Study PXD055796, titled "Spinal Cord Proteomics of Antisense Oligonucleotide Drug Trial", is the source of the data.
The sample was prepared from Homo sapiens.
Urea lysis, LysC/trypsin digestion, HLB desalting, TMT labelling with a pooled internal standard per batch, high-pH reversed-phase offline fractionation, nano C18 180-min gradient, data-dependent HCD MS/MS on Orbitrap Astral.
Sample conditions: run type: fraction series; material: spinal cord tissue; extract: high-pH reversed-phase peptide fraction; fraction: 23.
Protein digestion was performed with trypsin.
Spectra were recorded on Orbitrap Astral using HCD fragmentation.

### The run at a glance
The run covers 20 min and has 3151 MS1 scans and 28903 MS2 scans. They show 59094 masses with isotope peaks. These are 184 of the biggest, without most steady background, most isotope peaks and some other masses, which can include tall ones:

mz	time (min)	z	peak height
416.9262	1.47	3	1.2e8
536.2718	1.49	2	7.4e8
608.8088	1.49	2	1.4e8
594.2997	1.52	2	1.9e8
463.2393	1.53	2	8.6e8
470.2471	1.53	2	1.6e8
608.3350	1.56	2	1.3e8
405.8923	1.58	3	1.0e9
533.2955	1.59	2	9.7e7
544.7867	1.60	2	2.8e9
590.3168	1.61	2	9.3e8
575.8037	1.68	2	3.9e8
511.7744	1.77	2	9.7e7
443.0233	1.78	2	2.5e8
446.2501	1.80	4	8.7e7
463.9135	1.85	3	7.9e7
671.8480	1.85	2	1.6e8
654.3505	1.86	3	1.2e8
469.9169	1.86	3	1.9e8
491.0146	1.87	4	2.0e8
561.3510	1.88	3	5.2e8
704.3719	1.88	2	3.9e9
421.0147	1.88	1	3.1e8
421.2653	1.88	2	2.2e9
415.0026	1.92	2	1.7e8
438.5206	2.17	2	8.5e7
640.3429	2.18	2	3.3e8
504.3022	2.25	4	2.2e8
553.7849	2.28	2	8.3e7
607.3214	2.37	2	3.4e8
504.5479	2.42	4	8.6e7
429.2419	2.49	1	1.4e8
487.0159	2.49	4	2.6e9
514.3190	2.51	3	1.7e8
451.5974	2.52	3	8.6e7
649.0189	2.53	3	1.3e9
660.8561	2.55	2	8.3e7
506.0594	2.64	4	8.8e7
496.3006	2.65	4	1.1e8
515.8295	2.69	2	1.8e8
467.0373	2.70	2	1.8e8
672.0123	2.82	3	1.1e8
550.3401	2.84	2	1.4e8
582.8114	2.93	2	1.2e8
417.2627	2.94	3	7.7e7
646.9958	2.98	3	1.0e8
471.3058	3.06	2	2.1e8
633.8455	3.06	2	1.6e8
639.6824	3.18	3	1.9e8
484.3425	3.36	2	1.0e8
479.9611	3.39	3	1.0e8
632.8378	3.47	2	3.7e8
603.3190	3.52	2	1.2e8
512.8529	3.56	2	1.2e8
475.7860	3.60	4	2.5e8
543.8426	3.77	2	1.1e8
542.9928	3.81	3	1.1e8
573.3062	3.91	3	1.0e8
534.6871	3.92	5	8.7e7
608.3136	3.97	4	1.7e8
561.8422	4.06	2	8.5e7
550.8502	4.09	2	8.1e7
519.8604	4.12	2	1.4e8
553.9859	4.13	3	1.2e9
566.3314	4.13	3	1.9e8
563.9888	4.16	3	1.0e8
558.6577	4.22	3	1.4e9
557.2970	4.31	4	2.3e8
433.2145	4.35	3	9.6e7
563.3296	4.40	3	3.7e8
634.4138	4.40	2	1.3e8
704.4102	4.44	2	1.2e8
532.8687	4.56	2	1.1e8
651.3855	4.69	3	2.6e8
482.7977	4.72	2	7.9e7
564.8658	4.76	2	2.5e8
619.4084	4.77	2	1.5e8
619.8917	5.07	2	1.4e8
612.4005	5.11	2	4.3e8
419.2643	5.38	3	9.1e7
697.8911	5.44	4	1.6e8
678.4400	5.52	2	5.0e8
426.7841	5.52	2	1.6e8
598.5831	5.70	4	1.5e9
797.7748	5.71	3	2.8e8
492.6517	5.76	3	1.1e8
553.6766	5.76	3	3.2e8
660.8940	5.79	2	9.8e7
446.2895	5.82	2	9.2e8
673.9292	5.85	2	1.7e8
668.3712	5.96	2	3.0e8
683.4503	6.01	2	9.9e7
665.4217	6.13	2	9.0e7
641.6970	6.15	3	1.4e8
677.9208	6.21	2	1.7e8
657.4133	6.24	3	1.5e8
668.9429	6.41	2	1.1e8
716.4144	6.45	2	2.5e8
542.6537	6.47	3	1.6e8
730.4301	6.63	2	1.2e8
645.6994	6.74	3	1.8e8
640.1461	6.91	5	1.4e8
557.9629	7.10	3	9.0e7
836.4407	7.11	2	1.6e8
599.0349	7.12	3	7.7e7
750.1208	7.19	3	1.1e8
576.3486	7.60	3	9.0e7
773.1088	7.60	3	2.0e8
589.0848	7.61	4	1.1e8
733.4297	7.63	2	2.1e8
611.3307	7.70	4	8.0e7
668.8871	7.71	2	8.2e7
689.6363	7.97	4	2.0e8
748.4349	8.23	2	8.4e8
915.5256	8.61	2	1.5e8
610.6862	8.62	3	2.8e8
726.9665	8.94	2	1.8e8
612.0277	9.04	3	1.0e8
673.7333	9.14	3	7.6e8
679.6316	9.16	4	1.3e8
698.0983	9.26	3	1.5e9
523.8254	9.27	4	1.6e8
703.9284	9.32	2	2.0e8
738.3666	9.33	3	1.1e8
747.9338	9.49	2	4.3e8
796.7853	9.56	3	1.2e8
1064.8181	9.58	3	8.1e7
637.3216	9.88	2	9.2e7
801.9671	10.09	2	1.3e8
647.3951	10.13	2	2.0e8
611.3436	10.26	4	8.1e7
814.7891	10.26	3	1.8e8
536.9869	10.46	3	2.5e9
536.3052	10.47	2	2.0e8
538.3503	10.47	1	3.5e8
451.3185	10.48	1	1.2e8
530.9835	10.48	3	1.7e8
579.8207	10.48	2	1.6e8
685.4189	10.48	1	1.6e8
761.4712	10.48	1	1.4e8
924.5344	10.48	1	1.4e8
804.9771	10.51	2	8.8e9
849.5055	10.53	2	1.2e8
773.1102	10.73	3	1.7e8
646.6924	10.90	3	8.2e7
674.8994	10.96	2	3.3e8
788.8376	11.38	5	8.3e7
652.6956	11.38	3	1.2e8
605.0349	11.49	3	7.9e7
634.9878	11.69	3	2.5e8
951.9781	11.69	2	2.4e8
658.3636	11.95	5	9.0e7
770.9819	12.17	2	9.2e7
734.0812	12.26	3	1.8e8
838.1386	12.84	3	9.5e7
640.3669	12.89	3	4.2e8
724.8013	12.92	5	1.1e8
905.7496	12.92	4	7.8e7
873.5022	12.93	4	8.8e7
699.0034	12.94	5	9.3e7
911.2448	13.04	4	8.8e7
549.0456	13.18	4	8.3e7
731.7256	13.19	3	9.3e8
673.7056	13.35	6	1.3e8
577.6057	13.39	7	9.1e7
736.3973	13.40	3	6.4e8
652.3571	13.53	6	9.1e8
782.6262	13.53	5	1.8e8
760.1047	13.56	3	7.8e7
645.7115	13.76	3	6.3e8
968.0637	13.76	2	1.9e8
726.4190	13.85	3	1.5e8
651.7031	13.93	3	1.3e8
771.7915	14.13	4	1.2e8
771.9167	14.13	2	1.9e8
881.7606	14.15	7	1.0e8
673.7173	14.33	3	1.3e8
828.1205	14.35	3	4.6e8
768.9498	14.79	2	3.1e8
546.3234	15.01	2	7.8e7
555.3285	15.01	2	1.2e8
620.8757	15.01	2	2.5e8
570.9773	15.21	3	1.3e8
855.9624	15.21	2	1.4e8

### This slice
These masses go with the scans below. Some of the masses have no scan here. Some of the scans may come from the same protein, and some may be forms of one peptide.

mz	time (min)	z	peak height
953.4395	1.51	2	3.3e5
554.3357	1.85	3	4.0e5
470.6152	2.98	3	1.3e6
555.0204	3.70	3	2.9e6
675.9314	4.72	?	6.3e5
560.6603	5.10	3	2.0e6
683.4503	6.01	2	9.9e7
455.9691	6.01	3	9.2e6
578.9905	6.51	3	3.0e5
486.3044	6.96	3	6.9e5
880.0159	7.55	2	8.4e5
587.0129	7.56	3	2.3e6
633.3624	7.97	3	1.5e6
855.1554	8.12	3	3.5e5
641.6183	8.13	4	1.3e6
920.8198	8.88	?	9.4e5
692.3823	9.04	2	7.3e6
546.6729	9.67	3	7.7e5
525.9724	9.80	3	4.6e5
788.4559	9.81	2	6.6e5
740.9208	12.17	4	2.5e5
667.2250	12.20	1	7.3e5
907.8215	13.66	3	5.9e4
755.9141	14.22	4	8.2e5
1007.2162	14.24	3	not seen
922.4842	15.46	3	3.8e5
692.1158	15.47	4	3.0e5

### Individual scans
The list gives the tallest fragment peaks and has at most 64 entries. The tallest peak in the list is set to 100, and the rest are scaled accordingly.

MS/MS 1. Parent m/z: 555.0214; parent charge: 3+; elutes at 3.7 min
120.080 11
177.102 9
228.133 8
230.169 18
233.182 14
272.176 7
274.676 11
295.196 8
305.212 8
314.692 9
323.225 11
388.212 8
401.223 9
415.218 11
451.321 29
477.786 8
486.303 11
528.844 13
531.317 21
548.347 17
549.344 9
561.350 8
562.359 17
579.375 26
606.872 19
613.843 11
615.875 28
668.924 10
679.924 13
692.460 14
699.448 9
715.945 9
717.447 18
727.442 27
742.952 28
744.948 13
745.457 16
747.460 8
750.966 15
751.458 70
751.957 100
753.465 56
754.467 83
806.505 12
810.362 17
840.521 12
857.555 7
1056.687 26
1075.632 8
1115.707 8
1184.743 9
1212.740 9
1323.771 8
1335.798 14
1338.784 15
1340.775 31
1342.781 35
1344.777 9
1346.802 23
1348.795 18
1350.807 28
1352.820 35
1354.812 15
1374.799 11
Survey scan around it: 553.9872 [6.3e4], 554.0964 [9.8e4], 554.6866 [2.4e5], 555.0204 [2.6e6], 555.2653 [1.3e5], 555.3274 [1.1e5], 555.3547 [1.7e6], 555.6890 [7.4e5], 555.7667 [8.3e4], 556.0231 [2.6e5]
Top candidate: (tmtpro)-SRPVINIQK(tmtpro)
Chance of being right: 0.99
Source protein: Integrin alpha-6 (ITGA6, P23229)
Peak assignments: b(2)^2 (274.676), whole tag (305.212), b(3)-NH3^2 (314.692), y(1) (451.321), b(6)-NH3^2 (477.786), b(6)^2 (486.303), b(2)-NH3 (531.317), b(2) (548.347), p-NH3^3 (549.344), y(2)-NH3 (562.359), y(2) (579.375), b(8)^2 (606.872), y(3) (692.460), b(4)-NH3 (727.442), y(4) (806.505), b(5)-NH3 (840.521), b(5) (857.555), y(7) (1115.707), a(8) (1184.743), b(8) (1212.740)

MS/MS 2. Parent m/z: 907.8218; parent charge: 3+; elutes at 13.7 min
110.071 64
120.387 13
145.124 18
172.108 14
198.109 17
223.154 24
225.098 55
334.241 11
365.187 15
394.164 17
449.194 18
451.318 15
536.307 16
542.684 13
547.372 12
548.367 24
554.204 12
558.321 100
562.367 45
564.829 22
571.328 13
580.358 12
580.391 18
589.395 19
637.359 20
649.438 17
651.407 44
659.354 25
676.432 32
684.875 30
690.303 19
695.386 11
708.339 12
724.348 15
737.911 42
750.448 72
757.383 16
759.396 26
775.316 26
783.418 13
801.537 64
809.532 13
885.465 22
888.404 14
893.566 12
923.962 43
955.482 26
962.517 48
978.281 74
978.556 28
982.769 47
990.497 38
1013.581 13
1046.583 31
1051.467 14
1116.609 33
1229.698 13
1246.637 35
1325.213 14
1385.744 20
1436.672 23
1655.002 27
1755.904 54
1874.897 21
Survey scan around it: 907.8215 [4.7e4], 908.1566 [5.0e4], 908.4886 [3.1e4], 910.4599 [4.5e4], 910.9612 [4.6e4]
Top candidate: (tmtpro)-GQFLIDHIC(cam)NYYSLLEK(tmtpro)
Chance of being right: 0.98
Source protein: FERM domain-containing protein 3 (FRMD3, A2A2Y4)
Peak assignments: imm H (110.071), a(1) (334.241), y(1) (451.318), b(7)^2 (558.321), y(2) (580.358), b(3) (637.359), y(3)-NH3 (676.432), b(4) (750.448), y(5) (893.566), b(6) (978.556), y(15)^2 (1116.609)

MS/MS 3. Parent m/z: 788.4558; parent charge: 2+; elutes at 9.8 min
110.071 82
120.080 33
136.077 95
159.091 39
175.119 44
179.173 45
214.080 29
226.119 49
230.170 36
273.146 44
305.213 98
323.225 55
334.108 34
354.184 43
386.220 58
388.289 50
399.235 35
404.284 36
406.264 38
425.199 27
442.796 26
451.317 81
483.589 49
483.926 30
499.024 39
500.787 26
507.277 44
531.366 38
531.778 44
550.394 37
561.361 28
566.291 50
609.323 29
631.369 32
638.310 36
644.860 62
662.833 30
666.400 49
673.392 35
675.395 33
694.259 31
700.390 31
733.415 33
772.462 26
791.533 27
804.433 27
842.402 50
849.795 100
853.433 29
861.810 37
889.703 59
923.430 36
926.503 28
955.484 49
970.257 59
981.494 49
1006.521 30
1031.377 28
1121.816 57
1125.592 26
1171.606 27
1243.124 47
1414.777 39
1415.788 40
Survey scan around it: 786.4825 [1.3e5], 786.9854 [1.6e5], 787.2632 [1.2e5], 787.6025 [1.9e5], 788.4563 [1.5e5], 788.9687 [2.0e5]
Top candidate: (tmtpro)-DSMFGIAVK(tmtpro)
Chance of being right: 0.90
Source protein: Integrin alpha-6 (ITGA6, P23229)
Peak assignments: imm F (120.080), whole tag (305.213), y(1) (451.317), b(2) (507.277), y(2) (550.394), b(3) (638.310), y(5) (791.533), b(5) (842.402), b(6) (955.484), b(8) (1125.592)

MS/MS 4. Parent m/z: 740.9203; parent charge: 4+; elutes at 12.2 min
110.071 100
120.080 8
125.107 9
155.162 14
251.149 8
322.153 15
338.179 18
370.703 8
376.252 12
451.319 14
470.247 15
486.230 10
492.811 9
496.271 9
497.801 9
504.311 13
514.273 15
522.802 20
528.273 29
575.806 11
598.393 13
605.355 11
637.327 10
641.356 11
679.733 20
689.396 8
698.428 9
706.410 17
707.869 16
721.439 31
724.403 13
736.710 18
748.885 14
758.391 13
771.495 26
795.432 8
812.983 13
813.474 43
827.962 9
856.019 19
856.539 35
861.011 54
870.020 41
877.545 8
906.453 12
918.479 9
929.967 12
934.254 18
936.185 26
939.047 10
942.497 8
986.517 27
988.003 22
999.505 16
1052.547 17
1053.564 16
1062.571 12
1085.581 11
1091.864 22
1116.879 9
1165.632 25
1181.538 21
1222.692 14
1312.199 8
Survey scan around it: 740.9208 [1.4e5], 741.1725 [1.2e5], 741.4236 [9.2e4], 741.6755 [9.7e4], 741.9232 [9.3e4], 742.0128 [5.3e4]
Top candidate: (tmtpro)-ESILQRPLSLPSLHVFGDTDK(tmtpro)
Chance of being right: 0.90
Source protein: Esterase OVCA2 (OVCA2, Q8WZ82)
Peak assignments: imm H (110.071), imm F (120.080), y(1) (451.319), b(10)^2 (721.439), b(12)^2 (813.474), b(13)-H2O^2 (861.011), b(13)^2 (870.020), y(6) (986.517), y(7) (1085.581)

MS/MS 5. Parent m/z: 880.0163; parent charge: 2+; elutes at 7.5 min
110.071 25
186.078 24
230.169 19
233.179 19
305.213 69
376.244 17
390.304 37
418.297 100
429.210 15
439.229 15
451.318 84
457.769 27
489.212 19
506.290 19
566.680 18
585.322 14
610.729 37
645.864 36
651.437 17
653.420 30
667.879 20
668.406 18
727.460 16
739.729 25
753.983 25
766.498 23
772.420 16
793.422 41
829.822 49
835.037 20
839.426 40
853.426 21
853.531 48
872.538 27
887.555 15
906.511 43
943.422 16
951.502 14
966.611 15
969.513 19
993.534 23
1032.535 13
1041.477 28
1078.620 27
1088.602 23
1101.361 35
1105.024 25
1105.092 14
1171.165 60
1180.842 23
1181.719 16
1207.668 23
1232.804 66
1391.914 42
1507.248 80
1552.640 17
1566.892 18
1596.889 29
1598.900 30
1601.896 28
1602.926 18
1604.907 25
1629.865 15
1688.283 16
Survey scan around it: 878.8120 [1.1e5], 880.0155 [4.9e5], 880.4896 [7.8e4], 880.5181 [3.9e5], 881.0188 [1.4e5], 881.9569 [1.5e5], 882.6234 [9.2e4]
Top candidate: (tmtpro)-IC(cam)SQLSLTTK(tmtpro)
Chance of being right: 0.99
Source protein: Secernin-1 (SCRN1, Q12765)
Peak assignments: whole tag (305.213), a(1) (390.304), b(1) (418.297), y(1) (451.318), int(C(cam)SQL) (489.212), y(3) (653.420), y(4) (766.498), b(4) (793.422), y(5) (853.531), b(5) (906.511), y(6) (966.611), b(6) (993.534), b(7)-H2O (1088.602), y(8) (1181.719), b(8) (1207.668)

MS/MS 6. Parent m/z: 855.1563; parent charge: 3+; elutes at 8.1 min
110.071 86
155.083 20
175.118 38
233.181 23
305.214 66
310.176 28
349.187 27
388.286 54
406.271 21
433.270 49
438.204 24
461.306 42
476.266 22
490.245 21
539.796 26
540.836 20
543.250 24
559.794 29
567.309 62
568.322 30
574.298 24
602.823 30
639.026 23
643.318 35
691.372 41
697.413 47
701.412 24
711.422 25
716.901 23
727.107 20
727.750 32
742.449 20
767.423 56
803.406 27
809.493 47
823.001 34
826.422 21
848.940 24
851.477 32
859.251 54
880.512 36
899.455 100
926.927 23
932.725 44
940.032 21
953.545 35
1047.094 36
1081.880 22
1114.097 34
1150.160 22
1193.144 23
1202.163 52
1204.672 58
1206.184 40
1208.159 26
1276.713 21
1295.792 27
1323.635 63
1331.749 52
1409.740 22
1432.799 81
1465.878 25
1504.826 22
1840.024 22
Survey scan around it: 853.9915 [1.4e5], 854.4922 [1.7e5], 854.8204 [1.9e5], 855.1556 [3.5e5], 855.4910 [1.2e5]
Top candidate: (tmtpro)-FDVTLLHTK(tmtpro)PEVAAQER selected as M+1
Chance of being right: 0.99
Source protein: Advillin (AVIL, O75366)
Peak assignments: imm H (110.071), y(1) (175.118), whole tag (305.214), b(2) (567.309), y(5) (574.298), y(10)^2 (716.901), b(4) (767.423), b(5) (880.512), y(8) (899.455), y(14)-H2O^2 (940.032), y(16)-H2O^2 (1047.094), y(9) (1331.749), y(10) (1432.799)

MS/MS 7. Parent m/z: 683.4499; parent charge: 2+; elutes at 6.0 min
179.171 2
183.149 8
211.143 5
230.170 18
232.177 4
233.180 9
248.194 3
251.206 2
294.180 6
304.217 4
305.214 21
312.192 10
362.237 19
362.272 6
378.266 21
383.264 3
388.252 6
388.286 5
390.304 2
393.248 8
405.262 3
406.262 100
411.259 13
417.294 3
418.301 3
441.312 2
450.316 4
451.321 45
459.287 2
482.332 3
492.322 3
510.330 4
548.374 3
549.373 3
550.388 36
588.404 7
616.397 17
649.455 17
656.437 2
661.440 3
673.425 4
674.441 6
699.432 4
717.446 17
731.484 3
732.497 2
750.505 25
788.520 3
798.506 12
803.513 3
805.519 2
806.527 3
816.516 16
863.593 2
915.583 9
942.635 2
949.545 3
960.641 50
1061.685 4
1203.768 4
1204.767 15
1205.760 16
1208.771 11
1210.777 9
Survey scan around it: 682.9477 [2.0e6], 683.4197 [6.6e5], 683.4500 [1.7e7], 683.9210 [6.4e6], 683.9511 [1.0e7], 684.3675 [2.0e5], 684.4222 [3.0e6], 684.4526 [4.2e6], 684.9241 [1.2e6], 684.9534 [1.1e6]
Top candidate: (tmtpro)-TPITVVK(tmtpro)
Chance of being right: 0.99
Source protein: Gelsolin (GSN, P06396)
Peak assignments: int(PI-CO) (183.149), int(PI) (211.143), int(PIT-H2O) (294.180), whole tag (305.214), int(PIT) (312.192), a(1) (378.266), b(1) (406.262), int(PITV) (411.259), y(1) (451.321), int(PITVV) (510.330), y(2) (550.388), a(3) (588.404), b(3) (616.397), y(3) (649.455), p-H2O^2 (674.441), b(4)-H2O (699.432), b(4) (717.446), y(4)-H2O (732.497), y(4) (750.505), a(5) (788.520), b(5)-H2O (798.506), b(5) (816.516), y(5) (863.593), b(6) (915.583), y(6)-H2O (942.635), y(6) (960.641)

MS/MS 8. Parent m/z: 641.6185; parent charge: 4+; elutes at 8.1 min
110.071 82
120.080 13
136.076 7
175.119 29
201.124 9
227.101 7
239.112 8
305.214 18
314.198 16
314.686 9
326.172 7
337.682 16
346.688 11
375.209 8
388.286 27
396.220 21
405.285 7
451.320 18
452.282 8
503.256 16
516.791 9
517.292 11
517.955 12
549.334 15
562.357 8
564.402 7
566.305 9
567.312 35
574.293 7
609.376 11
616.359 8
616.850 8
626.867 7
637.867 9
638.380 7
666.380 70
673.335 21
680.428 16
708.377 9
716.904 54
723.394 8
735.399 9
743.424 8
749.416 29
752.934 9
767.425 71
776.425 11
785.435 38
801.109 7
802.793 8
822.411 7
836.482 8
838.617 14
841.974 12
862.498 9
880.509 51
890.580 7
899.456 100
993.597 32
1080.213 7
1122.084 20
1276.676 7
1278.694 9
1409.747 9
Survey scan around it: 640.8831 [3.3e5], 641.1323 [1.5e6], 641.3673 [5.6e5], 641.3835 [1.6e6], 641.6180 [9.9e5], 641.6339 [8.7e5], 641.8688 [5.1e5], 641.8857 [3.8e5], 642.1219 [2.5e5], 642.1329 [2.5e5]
Top candidate: (tmtpro)-FDVTLLHTK(tmtpro)PEVAAQER selected as M+1
Chance of being right: 0.99
Source protein: Advillin (AVIL, O75366)
Peak assignments: imm H (110.071), imm F (120.080), y(1) (175.119), int(VT) (201.124), int(PE) (227.101), int(HT) (239.112), whole tag (305.214), int(PEV) (326.172), b(1) (452.282), y(4) (503.256), b(2) (567.312), y(5) (574.293), b(8)^2 (616.359), a(3) (638.380), b(3) (666.380), y(10)^2 (716.904), b(4)-H2O (749.416), b(4) (767.425), y(11)-H2O^2 (776.425), y(11)^2 (785.435), y(12)^2 (841.974), b(5)-H2O (862.498), b(5) (880.509), y(8) (899.456), b(6) (993.597)

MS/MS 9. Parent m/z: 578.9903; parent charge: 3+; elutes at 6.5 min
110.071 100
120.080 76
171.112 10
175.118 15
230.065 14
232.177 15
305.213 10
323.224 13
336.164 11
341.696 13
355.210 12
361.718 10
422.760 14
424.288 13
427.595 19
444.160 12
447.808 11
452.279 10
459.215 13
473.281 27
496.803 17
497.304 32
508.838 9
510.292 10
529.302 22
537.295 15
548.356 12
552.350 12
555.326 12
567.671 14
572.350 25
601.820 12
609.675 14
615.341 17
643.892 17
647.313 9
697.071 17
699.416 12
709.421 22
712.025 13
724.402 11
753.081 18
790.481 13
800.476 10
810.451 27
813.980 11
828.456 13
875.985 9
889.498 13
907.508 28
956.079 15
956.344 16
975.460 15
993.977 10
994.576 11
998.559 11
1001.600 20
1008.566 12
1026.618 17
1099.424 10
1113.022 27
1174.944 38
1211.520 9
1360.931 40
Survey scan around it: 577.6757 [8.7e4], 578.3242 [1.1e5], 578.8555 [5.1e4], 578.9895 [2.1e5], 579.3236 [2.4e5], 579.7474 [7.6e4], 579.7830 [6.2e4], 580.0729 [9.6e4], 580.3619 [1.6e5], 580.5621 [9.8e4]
Top candidate: (tmtpro)-FQFTPTHVGLQR
Chance of being right: 0.99
Source protein: Protein 4.2 (EPB42, P16452)
Peak assignments: imm H (110.071), imm F (120.080), y(1) (175.118), whole tag (305.213), int(PTH) (336.164), y(6)^2 (355.210), a(1) (424.288), b(1) (452.279), y(4) (473.281), a(2) (552.350), y(5)-NH3 (555.326), y(5) (572.350), a(3) (699.416), y(6) (709.421), y(7) (810.451), b(4) (828.456), y(8)-H2O (889.498), y(8) (907.508), y(9) (1008.566)

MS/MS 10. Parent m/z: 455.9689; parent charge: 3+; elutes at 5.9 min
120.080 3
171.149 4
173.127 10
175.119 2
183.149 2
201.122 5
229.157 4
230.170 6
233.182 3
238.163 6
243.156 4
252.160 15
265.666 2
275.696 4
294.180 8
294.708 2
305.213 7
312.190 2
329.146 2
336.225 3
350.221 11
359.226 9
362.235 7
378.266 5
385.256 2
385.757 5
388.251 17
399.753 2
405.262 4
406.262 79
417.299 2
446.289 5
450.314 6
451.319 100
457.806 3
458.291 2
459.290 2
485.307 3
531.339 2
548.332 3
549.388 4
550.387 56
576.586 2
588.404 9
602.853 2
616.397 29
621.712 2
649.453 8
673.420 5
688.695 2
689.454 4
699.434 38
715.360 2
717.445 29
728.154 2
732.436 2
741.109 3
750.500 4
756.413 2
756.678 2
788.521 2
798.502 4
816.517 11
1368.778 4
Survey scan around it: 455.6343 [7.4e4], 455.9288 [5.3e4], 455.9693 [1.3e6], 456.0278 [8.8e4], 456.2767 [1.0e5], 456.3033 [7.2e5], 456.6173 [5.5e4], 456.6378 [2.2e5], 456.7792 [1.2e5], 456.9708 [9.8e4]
The same neutral mass as scan 7, in a different charge state and at about the same time. Recurring here: scan 7's b(1), b(3), b(4), b(5), y(1), y(2), y(3) and y(4).
Top candidate: (tmtpro)-TPITVVK(tmtpro)
Chance of being right: 0.99
Source protein: Gelsolin (GSN, P06396)
Peak assignments: int(TV-CO) (173.127), int(TV) (201.122), y(2)^2 (275.696), int(PIT-H2O) (294.180), whole tag (305.213), int(PIT) (312.190), a(1) (378.266), b(1) (406.262), y(1) (451.319), b(2)-H2O (485.307), y(2) (550.387), a(3) (588.404), b(3) (616.397), y(3) (649.453), a(4) (689.454), b(4)-H2O (699.434), b(4) (717.445), y(4) (750.500), a(5) (788.521), b(5)-H2O (798.502), b(5) (816.517)

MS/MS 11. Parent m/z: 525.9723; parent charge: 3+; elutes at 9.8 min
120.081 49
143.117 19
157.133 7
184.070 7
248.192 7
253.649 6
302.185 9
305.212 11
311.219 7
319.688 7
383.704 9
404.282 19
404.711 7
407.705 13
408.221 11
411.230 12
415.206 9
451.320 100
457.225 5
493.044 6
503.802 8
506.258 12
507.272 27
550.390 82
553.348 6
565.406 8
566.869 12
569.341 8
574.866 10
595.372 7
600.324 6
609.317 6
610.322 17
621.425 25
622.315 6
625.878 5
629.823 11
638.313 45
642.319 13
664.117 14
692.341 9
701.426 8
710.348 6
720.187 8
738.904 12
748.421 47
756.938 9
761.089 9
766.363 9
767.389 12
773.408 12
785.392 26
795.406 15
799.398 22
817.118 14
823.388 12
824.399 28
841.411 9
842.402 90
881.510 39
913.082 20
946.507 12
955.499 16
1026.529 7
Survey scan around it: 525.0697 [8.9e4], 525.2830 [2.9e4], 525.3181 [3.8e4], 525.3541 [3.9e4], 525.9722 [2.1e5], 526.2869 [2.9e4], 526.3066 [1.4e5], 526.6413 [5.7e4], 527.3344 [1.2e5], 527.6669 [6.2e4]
The same neutral mass as scan 3, at another charge and at about the same time. Recurring here: that scan's b(2), b(3), b(5), b(6), y(1) and y(2).
Top candidate: (tmtpro)-DSMFGIAVK(tmtpro)
Chance of being right: 0.99
Source protein: Integrin alpha-6 (ITGA6, P23229)
Peak assignments: imm F (120.081), whole tag (305.212), y(3)^2 (311.219), y(1) (451.320), b(2) (507.272), y(2) (550.390), a(3) (610.322), y(3) (621.425), b(3) (638.313), b(4) (785.392), b(5)-H2O (824.399), b(5) (842.402), b(6) (955.499), b(7) (1026.529)

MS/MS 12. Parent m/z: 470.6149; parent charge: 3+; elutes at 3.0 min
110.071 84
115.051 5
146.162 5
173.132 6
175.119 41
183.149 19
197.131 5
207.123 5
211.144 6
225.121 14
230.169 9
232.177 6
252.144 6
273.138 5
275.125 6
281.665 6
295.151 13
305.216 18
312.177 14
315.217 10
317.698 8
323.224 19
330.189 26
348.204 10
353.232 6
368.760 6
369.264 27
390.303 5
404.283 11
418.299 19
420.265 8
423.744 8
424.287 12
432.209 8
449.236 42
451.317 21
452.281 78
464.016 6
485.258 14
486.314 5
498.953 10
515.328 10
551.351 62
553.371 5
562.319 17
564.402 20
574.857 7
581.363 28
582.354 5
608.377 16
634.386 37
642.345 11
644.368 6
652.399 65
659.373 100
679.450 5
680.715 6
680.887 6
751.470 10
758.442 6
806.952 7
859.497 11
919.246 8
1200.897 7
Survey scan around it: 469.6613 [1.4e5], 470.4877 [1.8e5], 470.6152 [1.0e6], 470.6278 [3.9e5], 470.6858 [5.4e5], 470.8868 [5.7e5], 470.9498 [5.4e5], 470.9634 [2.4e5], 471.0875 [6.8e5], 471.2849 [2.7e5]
Top candidate: (tmtpro)-FVTVPLHHR
Chance of being right: 0.99
Source protein: Discoidin domain-containing receptor 2 (DDR2, Q16832)
Peak assignments: imm H (110.071), y(1) (175.119), int(PL-CO) (183.149), int(PL) (211.144), y(3)^2 (225.121), int(HH) (275.125), y(4)^2 (281.665), y(2)-NH3 (295.151), whole tag (305.216), y(2) (312.177), y(5)^2 (330.189), int(PLH) (348.204), a(1) (424.287), y(3)-NH3 (432.209), y(3) (449.236), b(1) (452.281), int(PLHH) (485.258), b(2) (551.351), y(4) (562.319), b(3)-H2O (634.386), y(5)-NH3 (642.345), b(3) (652.399), y(5) (659.373), b(4) (751.470), y(6) (758.442), y(7) (859.497)

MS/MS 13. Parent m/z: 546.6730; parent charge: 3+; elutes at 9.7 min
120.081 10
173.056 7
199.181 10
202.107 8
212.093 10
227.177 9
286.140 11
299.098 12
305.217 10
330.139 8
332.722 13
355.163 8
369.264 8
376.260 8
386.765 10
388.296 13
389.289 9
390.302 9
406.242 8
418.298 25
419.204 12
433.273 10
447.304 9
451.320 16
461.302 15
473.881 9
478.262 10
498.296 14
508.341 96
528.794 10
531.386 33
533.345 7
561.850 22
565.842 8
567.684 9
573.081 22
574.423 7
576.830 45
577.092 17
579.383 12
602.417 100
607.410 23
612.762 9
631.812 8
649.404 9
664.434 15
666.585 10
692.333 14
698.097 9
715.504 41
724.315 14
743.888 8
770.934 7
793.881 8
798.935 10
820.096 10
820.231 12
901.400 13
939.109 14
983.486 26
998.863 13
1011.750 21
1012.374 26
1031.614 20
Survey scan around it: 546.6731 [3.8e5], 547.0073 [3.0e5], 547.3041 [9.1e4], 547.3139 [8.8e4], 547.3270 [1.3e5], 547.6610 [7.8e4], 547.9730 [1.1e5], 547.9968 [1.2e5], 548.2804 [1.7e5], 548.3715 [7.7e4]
Top candidate: (tmtpro)-LLALGDSGVGK(tmtpro)
Chance of being right: 0.99
Source protein: Ras-related protein Rab-27B (RAB27B, O00194)
Peak assignments: int(LGD) (286.140), whole tag (305.217), y(4)^2 (332.722), a(1) (390.302), b(1) (418.298), y(1) (451.320), y(2) (508.341), b(2) (531.386), a(3) (574.423), b(3) (602.417), y(3) (607.410), y(4) (664.434), b(4) (715.504), b(8) (1031.614)

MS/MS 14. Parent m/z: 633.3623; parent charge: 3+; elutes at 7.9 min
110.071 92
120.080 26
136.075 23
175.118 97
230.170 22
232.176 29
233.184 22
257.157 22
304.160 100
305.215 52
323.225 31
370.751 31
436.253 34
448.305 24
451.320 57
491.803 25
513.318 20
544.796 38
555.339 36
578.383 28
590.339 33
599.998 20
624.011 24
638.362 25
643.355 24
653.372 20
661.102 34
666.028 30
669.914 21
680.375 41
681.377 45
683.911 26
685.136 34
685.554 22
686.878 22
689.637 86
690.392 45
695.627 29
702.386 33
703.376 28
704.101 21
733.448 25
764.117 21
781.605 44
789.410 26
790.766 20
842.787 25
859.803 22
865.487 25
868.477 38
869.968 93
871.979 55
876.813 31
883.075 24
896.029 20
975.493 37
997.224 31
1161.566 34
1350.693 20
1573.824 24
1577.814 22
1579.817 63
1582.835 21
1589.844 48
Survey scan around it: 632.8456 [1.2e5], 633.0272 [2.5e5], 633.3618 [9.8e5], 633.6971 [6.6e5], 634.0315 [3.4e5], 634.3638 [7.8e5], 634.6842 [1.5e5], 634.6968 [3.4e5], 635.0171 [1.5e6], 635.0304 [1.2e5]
Top candidate: (tmtpro)-K(tmtpro)WWSAVVEER
Chance of being right: 0.99
Source protein: Protein 4.2 (EPB42, P16452)
Peak assignments: y(1) (175.118), y(2) (304.160), whole tag (305.215), b(3)^2 (555.339), b(4)-NH3^2 (590.339), b(6)^2 (683.911), y(6) (702.386), b(7)^2 (733.448), y(7) (789.410), y(8) (975.493), y(9) (1161.566)

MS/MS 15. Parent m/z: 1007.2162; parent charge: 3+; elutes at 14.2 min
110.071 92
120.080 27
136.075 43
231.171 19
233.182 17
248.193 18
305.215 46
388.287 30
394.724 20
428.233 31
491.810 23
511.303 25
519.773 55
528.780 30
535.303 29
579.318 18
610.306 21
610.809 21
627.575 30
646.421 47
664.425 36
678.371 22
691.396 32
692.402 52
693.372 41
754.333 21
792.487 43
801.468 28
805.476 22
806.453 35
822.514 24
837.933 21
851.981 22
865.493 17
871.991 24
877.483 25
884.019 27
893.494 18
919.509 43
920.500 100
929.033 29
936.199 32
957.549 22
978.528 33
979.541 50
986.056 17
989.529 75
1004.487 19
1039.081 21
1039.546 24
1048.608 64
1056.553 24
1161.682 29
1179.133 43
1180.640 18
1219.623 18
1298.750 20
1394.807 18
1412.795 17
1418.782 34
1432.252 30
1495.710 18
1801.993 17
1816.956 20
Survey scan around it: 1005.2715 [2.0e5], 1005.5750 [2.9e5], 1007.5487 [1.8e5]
Top candidate: (tmtpro)-TESALSYYEFLLHIQQQVNK(tmtpro)
Chance of being right: 0.99
Source protein: Protein transport protein Sec24A (SEC24A, O95486)
Peak assignments: imm H (110.071), imm F (120.080), imm Y (136.075), whole tag (305.215), int(FLLH) (511.303), b(2) (535.303), y(3)-H2O (646.421), y(3) (664.425), b(4) (693.372), y(4) (792.487), b(5) (806.453), a(6) (865.493), b(6) (893.494), y(6) (1048.608), b(7) (1056.553), y(7) (1161.682), b(8) (1219.623), y(8) (1298.750), y(9)-NH3 (1394.807), b(10) (1495.710)

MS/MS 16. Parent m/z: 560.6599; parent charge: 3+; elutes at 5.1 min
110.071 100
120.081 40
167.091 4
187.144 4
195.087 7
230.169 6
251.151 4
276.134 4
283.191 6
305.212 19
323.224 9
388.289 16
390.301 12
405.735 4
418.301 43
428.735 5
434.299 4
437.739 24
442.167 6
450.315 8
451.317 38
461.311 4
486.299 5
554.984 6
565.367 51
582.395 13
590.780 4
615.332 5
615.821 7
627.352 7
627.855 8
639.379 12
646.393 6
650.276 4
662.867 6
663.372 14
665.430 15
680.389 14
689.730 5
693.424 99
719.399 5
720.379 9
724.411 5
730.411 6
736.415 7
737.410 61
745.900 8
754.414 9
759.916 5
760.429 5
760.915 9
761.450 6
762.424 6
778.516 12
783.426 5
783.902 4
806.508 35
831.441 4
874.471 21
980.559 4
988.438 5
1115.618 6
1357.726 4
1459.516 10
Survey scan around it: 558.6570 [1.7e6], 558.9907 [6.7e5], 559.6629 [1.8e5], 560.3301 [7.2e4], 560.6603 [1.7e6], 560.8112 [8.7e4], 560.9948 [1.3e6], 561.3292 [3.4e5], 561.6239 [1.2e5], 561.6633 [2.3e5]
Top candidate: (tmtpro)-LFQIHGNDK(tmtpro)
Chance of being right: 0.99
Source protein: Advillin (AVIL, O75366)
Peak assignments: imm H (110.071), imm F (120.081), int(HG-CO) (167.091), int(HG) (195.087), int(IH) (251.151), int(FQ) (276.134), whole tag (305.212), a(1) (390.301), b(1) (418.301), y(5)-H2O^2 (428.735), y(1)-NH3 (434.299), y(5)^2 (437.739), y(1) (451.317), p-NH3^3 (554.984), b(2) (565.367), b(8)^2 (615.332), a(3) (665.430), y(3) (680.389), b(3) (693.424), y(4)-H2O (719.399), y(4)-NH3 (720.379), y(4) (737.410), a(4) (778.516), b(4) (806.508), y(5) (874.471), y(7) (1115.618)

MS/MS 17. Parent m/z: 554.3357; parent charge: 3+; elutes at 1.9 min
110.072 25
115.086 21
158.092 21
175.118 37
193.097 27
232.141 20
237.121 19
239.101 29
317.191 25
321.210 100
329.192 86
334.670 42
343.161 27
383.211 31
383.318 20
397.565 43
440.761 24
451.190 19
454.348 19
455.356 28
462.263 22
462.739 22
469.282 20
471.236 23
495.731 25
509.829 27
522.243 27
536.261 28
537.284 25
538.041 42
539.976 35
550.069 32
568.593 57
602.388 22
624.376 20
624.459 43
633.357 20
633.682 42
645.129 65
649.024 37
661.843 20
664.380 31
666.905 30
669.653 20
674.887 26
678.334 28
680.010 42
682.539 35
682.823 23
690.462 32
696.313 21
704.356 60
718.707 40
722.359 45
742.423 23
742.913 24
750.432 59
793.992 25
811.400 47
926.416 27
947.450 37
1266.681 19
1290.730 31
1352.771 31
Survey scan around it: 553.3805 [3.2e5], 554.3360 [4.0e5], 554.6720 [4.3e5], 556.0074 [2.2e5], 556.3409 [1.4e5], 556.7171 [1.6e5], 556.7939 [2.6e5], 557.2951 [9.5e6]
Top candidate: (tmtpro)-LK(tmtpro)PQQEPGR
Chance of being right: 0.90
Source protein: Cytosolic carboxypeptidase 1 (AGTPBP1, Q9UPW5)
Peak assignments: y(1)-NH3 (158.092), y(1) (175.118), y(2) (232.141), y(3) (329.192), b(5)^2 (602.388), b(6)^2 (666.905), y(7) (811.400)

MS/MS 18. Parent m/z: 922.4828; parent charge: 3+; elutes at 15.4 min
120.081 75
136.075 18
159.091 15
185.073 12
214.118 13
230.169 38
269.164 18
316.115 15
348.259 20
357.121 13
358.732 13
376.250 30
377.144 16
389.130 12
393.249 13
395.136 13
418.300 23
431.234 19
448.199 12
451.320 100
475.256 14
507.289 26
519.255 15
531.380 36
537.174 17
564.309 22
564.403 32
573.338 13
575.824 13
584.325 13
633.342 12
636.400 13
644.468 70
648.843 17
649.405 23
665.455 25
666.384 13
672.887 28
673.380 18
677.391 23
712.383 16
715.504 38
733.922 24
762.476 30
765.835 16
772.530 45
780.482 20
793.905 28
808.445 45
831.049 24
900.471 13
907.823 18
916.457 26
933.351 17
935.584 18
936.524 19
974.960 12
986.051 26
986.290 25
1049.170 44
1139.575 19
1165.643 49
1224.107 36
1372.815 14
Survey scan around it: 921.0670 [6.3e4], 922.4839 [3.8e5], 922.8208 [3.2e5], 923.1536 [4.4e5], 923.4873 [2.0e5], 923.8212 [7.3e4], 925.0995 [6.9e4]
Top candidate: (tmtpro)-LLLAGYDDFNC(cam)NVWDTLK(tmtpro)
Chance of being right: 0.99
Source protein: Guanine nucleotide-binding protein subunit beta-4 (GNB4, Q9HAV0)
Peak assignments: imm F (120.081), imm Y (136.075), imm W (159.091), int(DFN) (377.144), b(1) (418.300), y(1) (451.320), b(2) (531.380), int(DFNC(cam)) (537.174), y(2) (564.403), b(3) (644.468), y(3) (665.455), b(4) (715.504), y(4)-H2O (762.476), b(5) (772.530), y(4) (780.482), b(6) (935.584), b(8) (1165.643)

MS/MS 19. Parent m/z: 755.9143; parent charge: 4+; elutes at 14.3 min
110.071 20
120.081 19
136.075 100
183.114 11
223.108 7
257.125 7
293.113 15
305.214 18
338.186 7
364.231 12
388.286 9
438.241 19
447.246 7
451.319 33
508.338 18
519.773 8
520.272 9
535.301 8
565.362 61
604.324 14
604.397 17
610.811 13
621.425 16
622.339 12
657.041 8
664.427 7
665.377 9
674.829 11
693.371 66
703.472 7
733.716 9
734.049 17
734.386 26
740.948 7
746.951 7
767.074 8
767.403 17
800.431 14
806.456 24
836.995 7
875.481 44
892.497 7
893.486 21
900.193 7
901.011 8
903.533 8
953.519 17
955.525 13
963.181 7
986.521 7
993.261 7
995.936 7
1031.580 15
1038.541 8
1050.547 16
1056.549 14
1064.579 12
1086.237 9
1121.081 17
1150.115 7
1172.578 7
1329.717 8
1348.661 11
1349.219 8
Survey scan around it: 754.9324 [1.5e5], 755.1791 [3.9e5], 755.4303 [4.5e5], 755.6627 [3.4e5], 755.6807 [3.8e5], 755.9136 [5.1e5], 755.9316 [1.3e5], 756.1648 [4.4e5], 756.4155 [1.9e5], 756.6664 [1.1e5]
Top candidate: (tmtpro)-TESALSYYEFLLHIQQQVNK(tmtpro) selected as M+1
Chance of being right: 0.99
Source protein: Protein transport protein Sec24A (SEC24A, O95486)
Peak assignments: imm H (110.071), imm F (120.081), imm Y (136.075), int(QQ) (257.125), int(YE) (293.113), whole tag (305.214), int(LLH) (364.231), y(1) (451.319), b(2) (535.301), y(2) (565.362), b(3)-H2O (604.324), b(3) (622.339), y(3) (664.427), a(4) (665.377), b(4) (693.371), b(5) (806.456), b(6)-H2O (875.481), y(12)-NH3^2 (892.497), b(6) (893.486), y(12)^2 (901.011), b(14)^2 (986.521), y(6)-NH3 (1031.580), b(7)-H2O (1038.541), b(15)^2 (1050.547), b(7) (1056.549), b(9) (1348.661)

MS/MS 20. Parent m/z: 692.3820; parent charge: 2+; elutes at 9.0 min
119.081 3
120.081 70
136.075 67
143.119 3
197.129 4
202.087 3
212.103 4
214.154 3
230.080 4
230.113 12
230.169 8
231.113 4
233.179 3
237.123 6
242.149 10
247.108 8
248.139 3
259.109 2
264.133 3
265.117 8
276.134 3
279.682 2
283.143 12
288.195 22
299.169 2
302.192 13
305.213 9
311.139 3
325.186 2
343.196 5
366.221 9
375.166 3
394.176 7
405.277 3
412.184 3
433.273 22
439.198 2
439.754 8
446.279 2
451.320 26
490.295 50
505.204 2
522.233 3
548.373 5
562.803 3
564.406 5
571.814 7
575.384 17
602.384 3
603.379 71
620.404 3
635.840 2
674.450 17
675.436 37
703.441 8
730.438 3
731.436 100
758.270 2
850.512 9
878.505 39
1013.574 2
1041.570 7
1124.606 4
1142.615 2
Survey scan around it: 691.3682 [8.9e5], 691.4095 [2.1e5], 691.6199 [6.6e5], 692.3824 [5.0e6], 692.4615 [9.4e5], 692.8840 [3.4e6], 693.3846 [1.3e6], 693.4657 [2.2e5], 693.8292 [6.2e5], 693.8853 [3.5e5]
Top candidate: unassigned

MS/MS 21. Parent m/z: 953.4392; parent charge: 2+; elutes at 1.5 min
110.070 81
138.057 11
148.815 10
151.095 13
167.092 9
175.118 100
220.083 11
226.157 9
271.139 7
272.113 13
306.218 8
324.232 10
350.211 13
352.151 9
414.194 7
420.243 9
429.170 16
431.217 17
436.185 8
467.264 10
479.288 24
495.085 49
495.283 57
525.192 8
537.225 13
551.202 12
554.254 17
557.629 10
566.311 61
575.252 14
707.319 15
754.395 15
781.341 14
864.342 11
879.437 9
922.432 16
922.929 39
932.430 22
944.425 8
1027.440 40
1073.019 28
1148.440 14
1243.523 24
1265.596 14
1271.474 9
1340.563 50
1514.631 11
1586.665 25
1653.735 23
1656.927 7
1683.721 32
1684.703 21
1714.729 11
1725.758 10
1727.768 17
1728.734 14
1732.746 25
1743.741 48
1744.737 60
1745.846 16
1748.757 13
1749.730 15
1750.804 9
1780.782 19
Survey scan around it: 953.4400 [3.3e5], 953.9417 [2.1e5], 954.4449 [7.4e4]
Top candidate: (tmtpro)-SSSPSEQGSNSTYDR
Chance of being right: 0.99
Source protein: Discoidin domain-containing receptor 2 (DDR2, Q16832)
Peak assignments: y(1) (175.118), int(STY) (352.151), y(3)-NH3 (436.185), b(2) (479.288), y(4)-NH3 (537.225), y(4) (554.254), b(3) (566.311), b(6) (879.437), p-H2O^2 (944.425), y(9) (1027.440), y(11) (1243.523), b(10) (1265.596), y(12) (1340.563), y(14) (1514.631), b(14)-NH3 (1714.729)

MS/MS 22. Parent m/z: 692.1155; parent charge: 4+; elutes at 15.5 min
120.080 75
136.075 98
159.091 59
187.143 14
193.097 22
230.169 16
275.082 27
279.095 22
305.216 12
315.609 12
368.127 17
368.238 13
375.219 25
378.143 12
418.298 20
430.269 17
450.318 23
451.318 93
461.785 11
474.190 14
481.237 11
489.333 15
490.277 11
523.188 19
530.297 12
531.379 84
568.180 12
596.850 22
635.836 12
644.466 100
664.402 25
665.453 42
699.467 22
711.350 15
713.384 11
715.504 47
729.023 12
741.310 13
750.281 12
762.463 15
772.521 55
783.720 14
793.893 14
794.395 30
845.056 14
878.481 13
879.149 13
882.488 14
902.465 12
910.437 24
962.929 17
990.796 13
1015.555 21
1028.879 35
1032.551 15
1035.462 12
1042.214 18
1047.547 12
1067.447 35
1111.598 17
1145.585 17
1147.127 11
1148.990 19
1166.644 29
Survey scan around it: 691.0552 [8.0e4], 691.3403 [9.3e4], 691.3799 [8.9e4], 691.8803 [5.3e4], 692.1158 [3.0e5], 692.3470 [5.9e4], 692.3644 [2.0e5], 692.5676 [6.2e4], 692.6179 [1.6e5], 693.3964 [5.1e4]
The same neutral mass as scan 18, in a different charge state and at about the same time. Recurring here: scan 18's b(1), b(2), b(3), b(4), b(5), y(1) and y(3).
Top candidate: (tmtpro)-LLLAGYDDFNC(cam)NVWDTLK(tmtpro)
Chance of being right: 0.90
Source protein: Guanine nucleotide-binding protein subunit beta-4 (GNB4, Q9HAV0)
Peak assignments: imm F (120.080), imm Y (136.075), imm W (159.091), int(NC(cam)) (275.082), int(YD) (279.095), whole tag (305.216), b(1) (418.298), y(1) (451.318), b(2) (531.379), b(3) (644.466), y(3) (665.453), b(4) (715.504), y(4)-H2O (762.463), b(5) (772.521)

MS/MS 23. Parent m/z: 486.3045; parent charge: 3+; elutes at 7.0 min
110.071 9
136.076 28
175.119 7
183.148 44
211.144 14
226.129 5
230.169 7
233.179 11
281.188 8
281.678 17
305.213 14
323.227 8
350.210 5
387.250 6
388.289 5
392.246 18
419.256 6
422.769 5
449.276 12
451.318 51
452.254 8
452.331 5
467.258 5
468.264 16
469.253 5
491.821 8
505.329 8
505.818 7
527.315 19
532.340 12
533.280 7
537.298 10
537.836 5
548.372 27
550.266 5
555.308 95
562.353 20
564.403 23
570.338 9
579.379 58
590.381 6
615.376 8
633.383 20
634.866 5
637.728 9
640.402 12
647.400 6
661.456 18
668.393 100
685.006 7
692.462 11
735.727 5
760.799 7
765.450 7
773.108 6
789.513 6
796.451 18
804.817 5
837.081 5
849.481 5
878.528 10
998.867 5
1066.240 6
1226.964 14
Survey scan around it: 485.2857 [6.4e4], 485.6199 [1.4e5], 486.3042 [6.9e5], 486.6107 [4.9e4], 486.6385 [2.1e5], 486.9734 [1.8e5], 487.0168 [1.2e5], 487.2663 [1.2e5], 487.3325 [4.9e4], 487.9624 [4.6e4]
Top candidate: (tmtpro)-SYLPIQK(tmtpro)
Chance of being right: 0.99
Source protein: Integrin alpha-6 (ITGA6, P23229)
Peak assignments: imm Y (136.076), int(LP-CO) (183.148), int(LP) (211.144), y(2)-NH3^2 (281.678), whole tag (305.213), b(1) (392.246), y(1) (451.318), a(2) (527.315), b(2)-H2O (537.298), b(2) (555.308), y(2)-NH3 (562.353), y(2) (579.379), a(3) (640.402), b(3) (668.393), y(3) (692.462), b(4) (765.450), y(4) (789.513), b(5) (878.528)

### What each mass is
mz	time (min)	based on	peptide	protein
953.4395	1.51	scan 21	(tmtpro)-SSSPSEQGSNSTYDR	DDR2
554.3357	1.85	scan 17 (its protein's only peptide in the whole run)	(tmtpro)-LK(tmtpro)PQQEPGR	AGTPBP1 (rests on one peptide)
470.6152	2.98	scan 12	(tmtpro)-FVTVPLHHR	DDR2
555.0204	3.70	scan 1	(tmtpro)-SRPVINIQK(tmtpro)	ITGA6
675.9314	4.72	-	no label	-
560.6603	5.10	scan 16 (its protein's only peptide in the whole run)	(tmtpro)-LFQIHGNDK(tmtpro)	AVIL (rests on one peptide)
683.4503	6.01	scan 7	(tmtpro)-TPITVVK(tmtpro)	GSN
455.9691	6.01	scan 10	(tmtpro)-TPITVVK(tmtpro)	GSN
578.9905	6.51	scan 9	(tmtpro)-FQFTPTHVGLQR	EPB42
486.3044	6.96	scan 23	(tmtpro)-SYLPIQK(tmtpro)	ITGA6
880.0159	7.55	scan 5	(tmtpro)-IC(cam)SQLSLTTK(tmtpro)	SCRN1
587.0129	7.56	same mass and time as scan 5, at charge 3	(tmtpro)-IC(cam)SQLSLTTK(tmtpro)	SCRN1
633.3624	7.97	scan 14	(tmtpro)-K(tmtpro)WWSAVVEER	EPB42
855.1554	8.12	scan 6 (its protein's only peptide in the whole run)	(tmtpro)-FDVTLLHTK(tmtpro)PEVAAQER selected as M+1	AVIL (rests on one peptide)
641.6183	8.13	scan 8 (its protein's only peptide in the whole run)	(tmtpro)-FDVTLLHTK(tmtpro)PEVAAQER selected as M+1	AVIL (rests on one peptide)
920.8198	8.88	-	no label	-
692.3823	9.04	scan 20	no label	-
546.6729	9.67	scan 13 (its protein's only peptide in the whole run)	(tmtpro)-LLALGDSGVGK(tmtpro)	RAB27B (rests on one peptide)
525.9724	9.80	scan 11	(tmtpro)-DSMFGIAVK(tmtpro)	ITGA6
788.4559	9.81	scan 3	(tmtpro)-DSMFGIAVK(tmtpro)	ITGA6
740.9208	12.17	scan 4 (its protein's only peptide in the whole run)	(tmtpro)-ESILQRPLSLPSLHVFGDTDK(tmtpro)	OVCA2 (rests on one peptide)
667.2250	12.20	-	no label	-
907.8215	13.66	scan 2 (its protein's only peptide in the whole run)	(tmtpro)-GQFLIDHIC(cam)NYYSLLEK(tmtpro)	FRMD3 (rests on one peptide)
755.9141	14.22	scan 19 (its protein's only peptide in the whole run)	(tmtpro)-TESALSYYEFLLHIQQQVNK(tmtpro) selected as M+1	SEC24A (rests on one peptide)
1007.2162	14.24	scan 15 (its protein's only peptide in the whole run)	(tmtpro)-TESALSYYEFLLHIQQQVNK(tmtpro)	SEC24A (rests on one peptide)
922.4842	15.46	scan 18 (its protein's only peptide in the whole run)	(tmtpro)-LLLAGYDDFNC(cam)NVWDTLK(tmtpro)	GNB4 (rests on one peptide)
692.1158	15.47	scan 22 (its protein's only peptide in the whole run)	(tmtpro)-LLLAGYDDFNC(cam)NVWDTLK(tmtpro)	GNB4 (rests on one peptide)

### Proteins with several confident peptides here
- Scans 1, 3, 11 and 23: 3 peptides of Integrin alpha-6 (ITGA6, P23229). These scans cover residues 413-421, 503-511 and 692-698 of its 1130 residues.
- Scans 6, 8 and 16: 2 peptides of Advillin (AVIL, O75366). These scans cover residues 372-388 and 514-522 of its 819 residues.
- Scans 9 and 14: 2 peptides of Protein 4.2 (EPB42, P16452). These scans cover residues 88-97 and 652-663 of its 691 residues.
- Scans 12 and 21: 2 peptides of Discoidin domain-containing receptor 2 (DDR2, Q16832). These scans cover residues 333-341 and 459-473 of its 855 residues.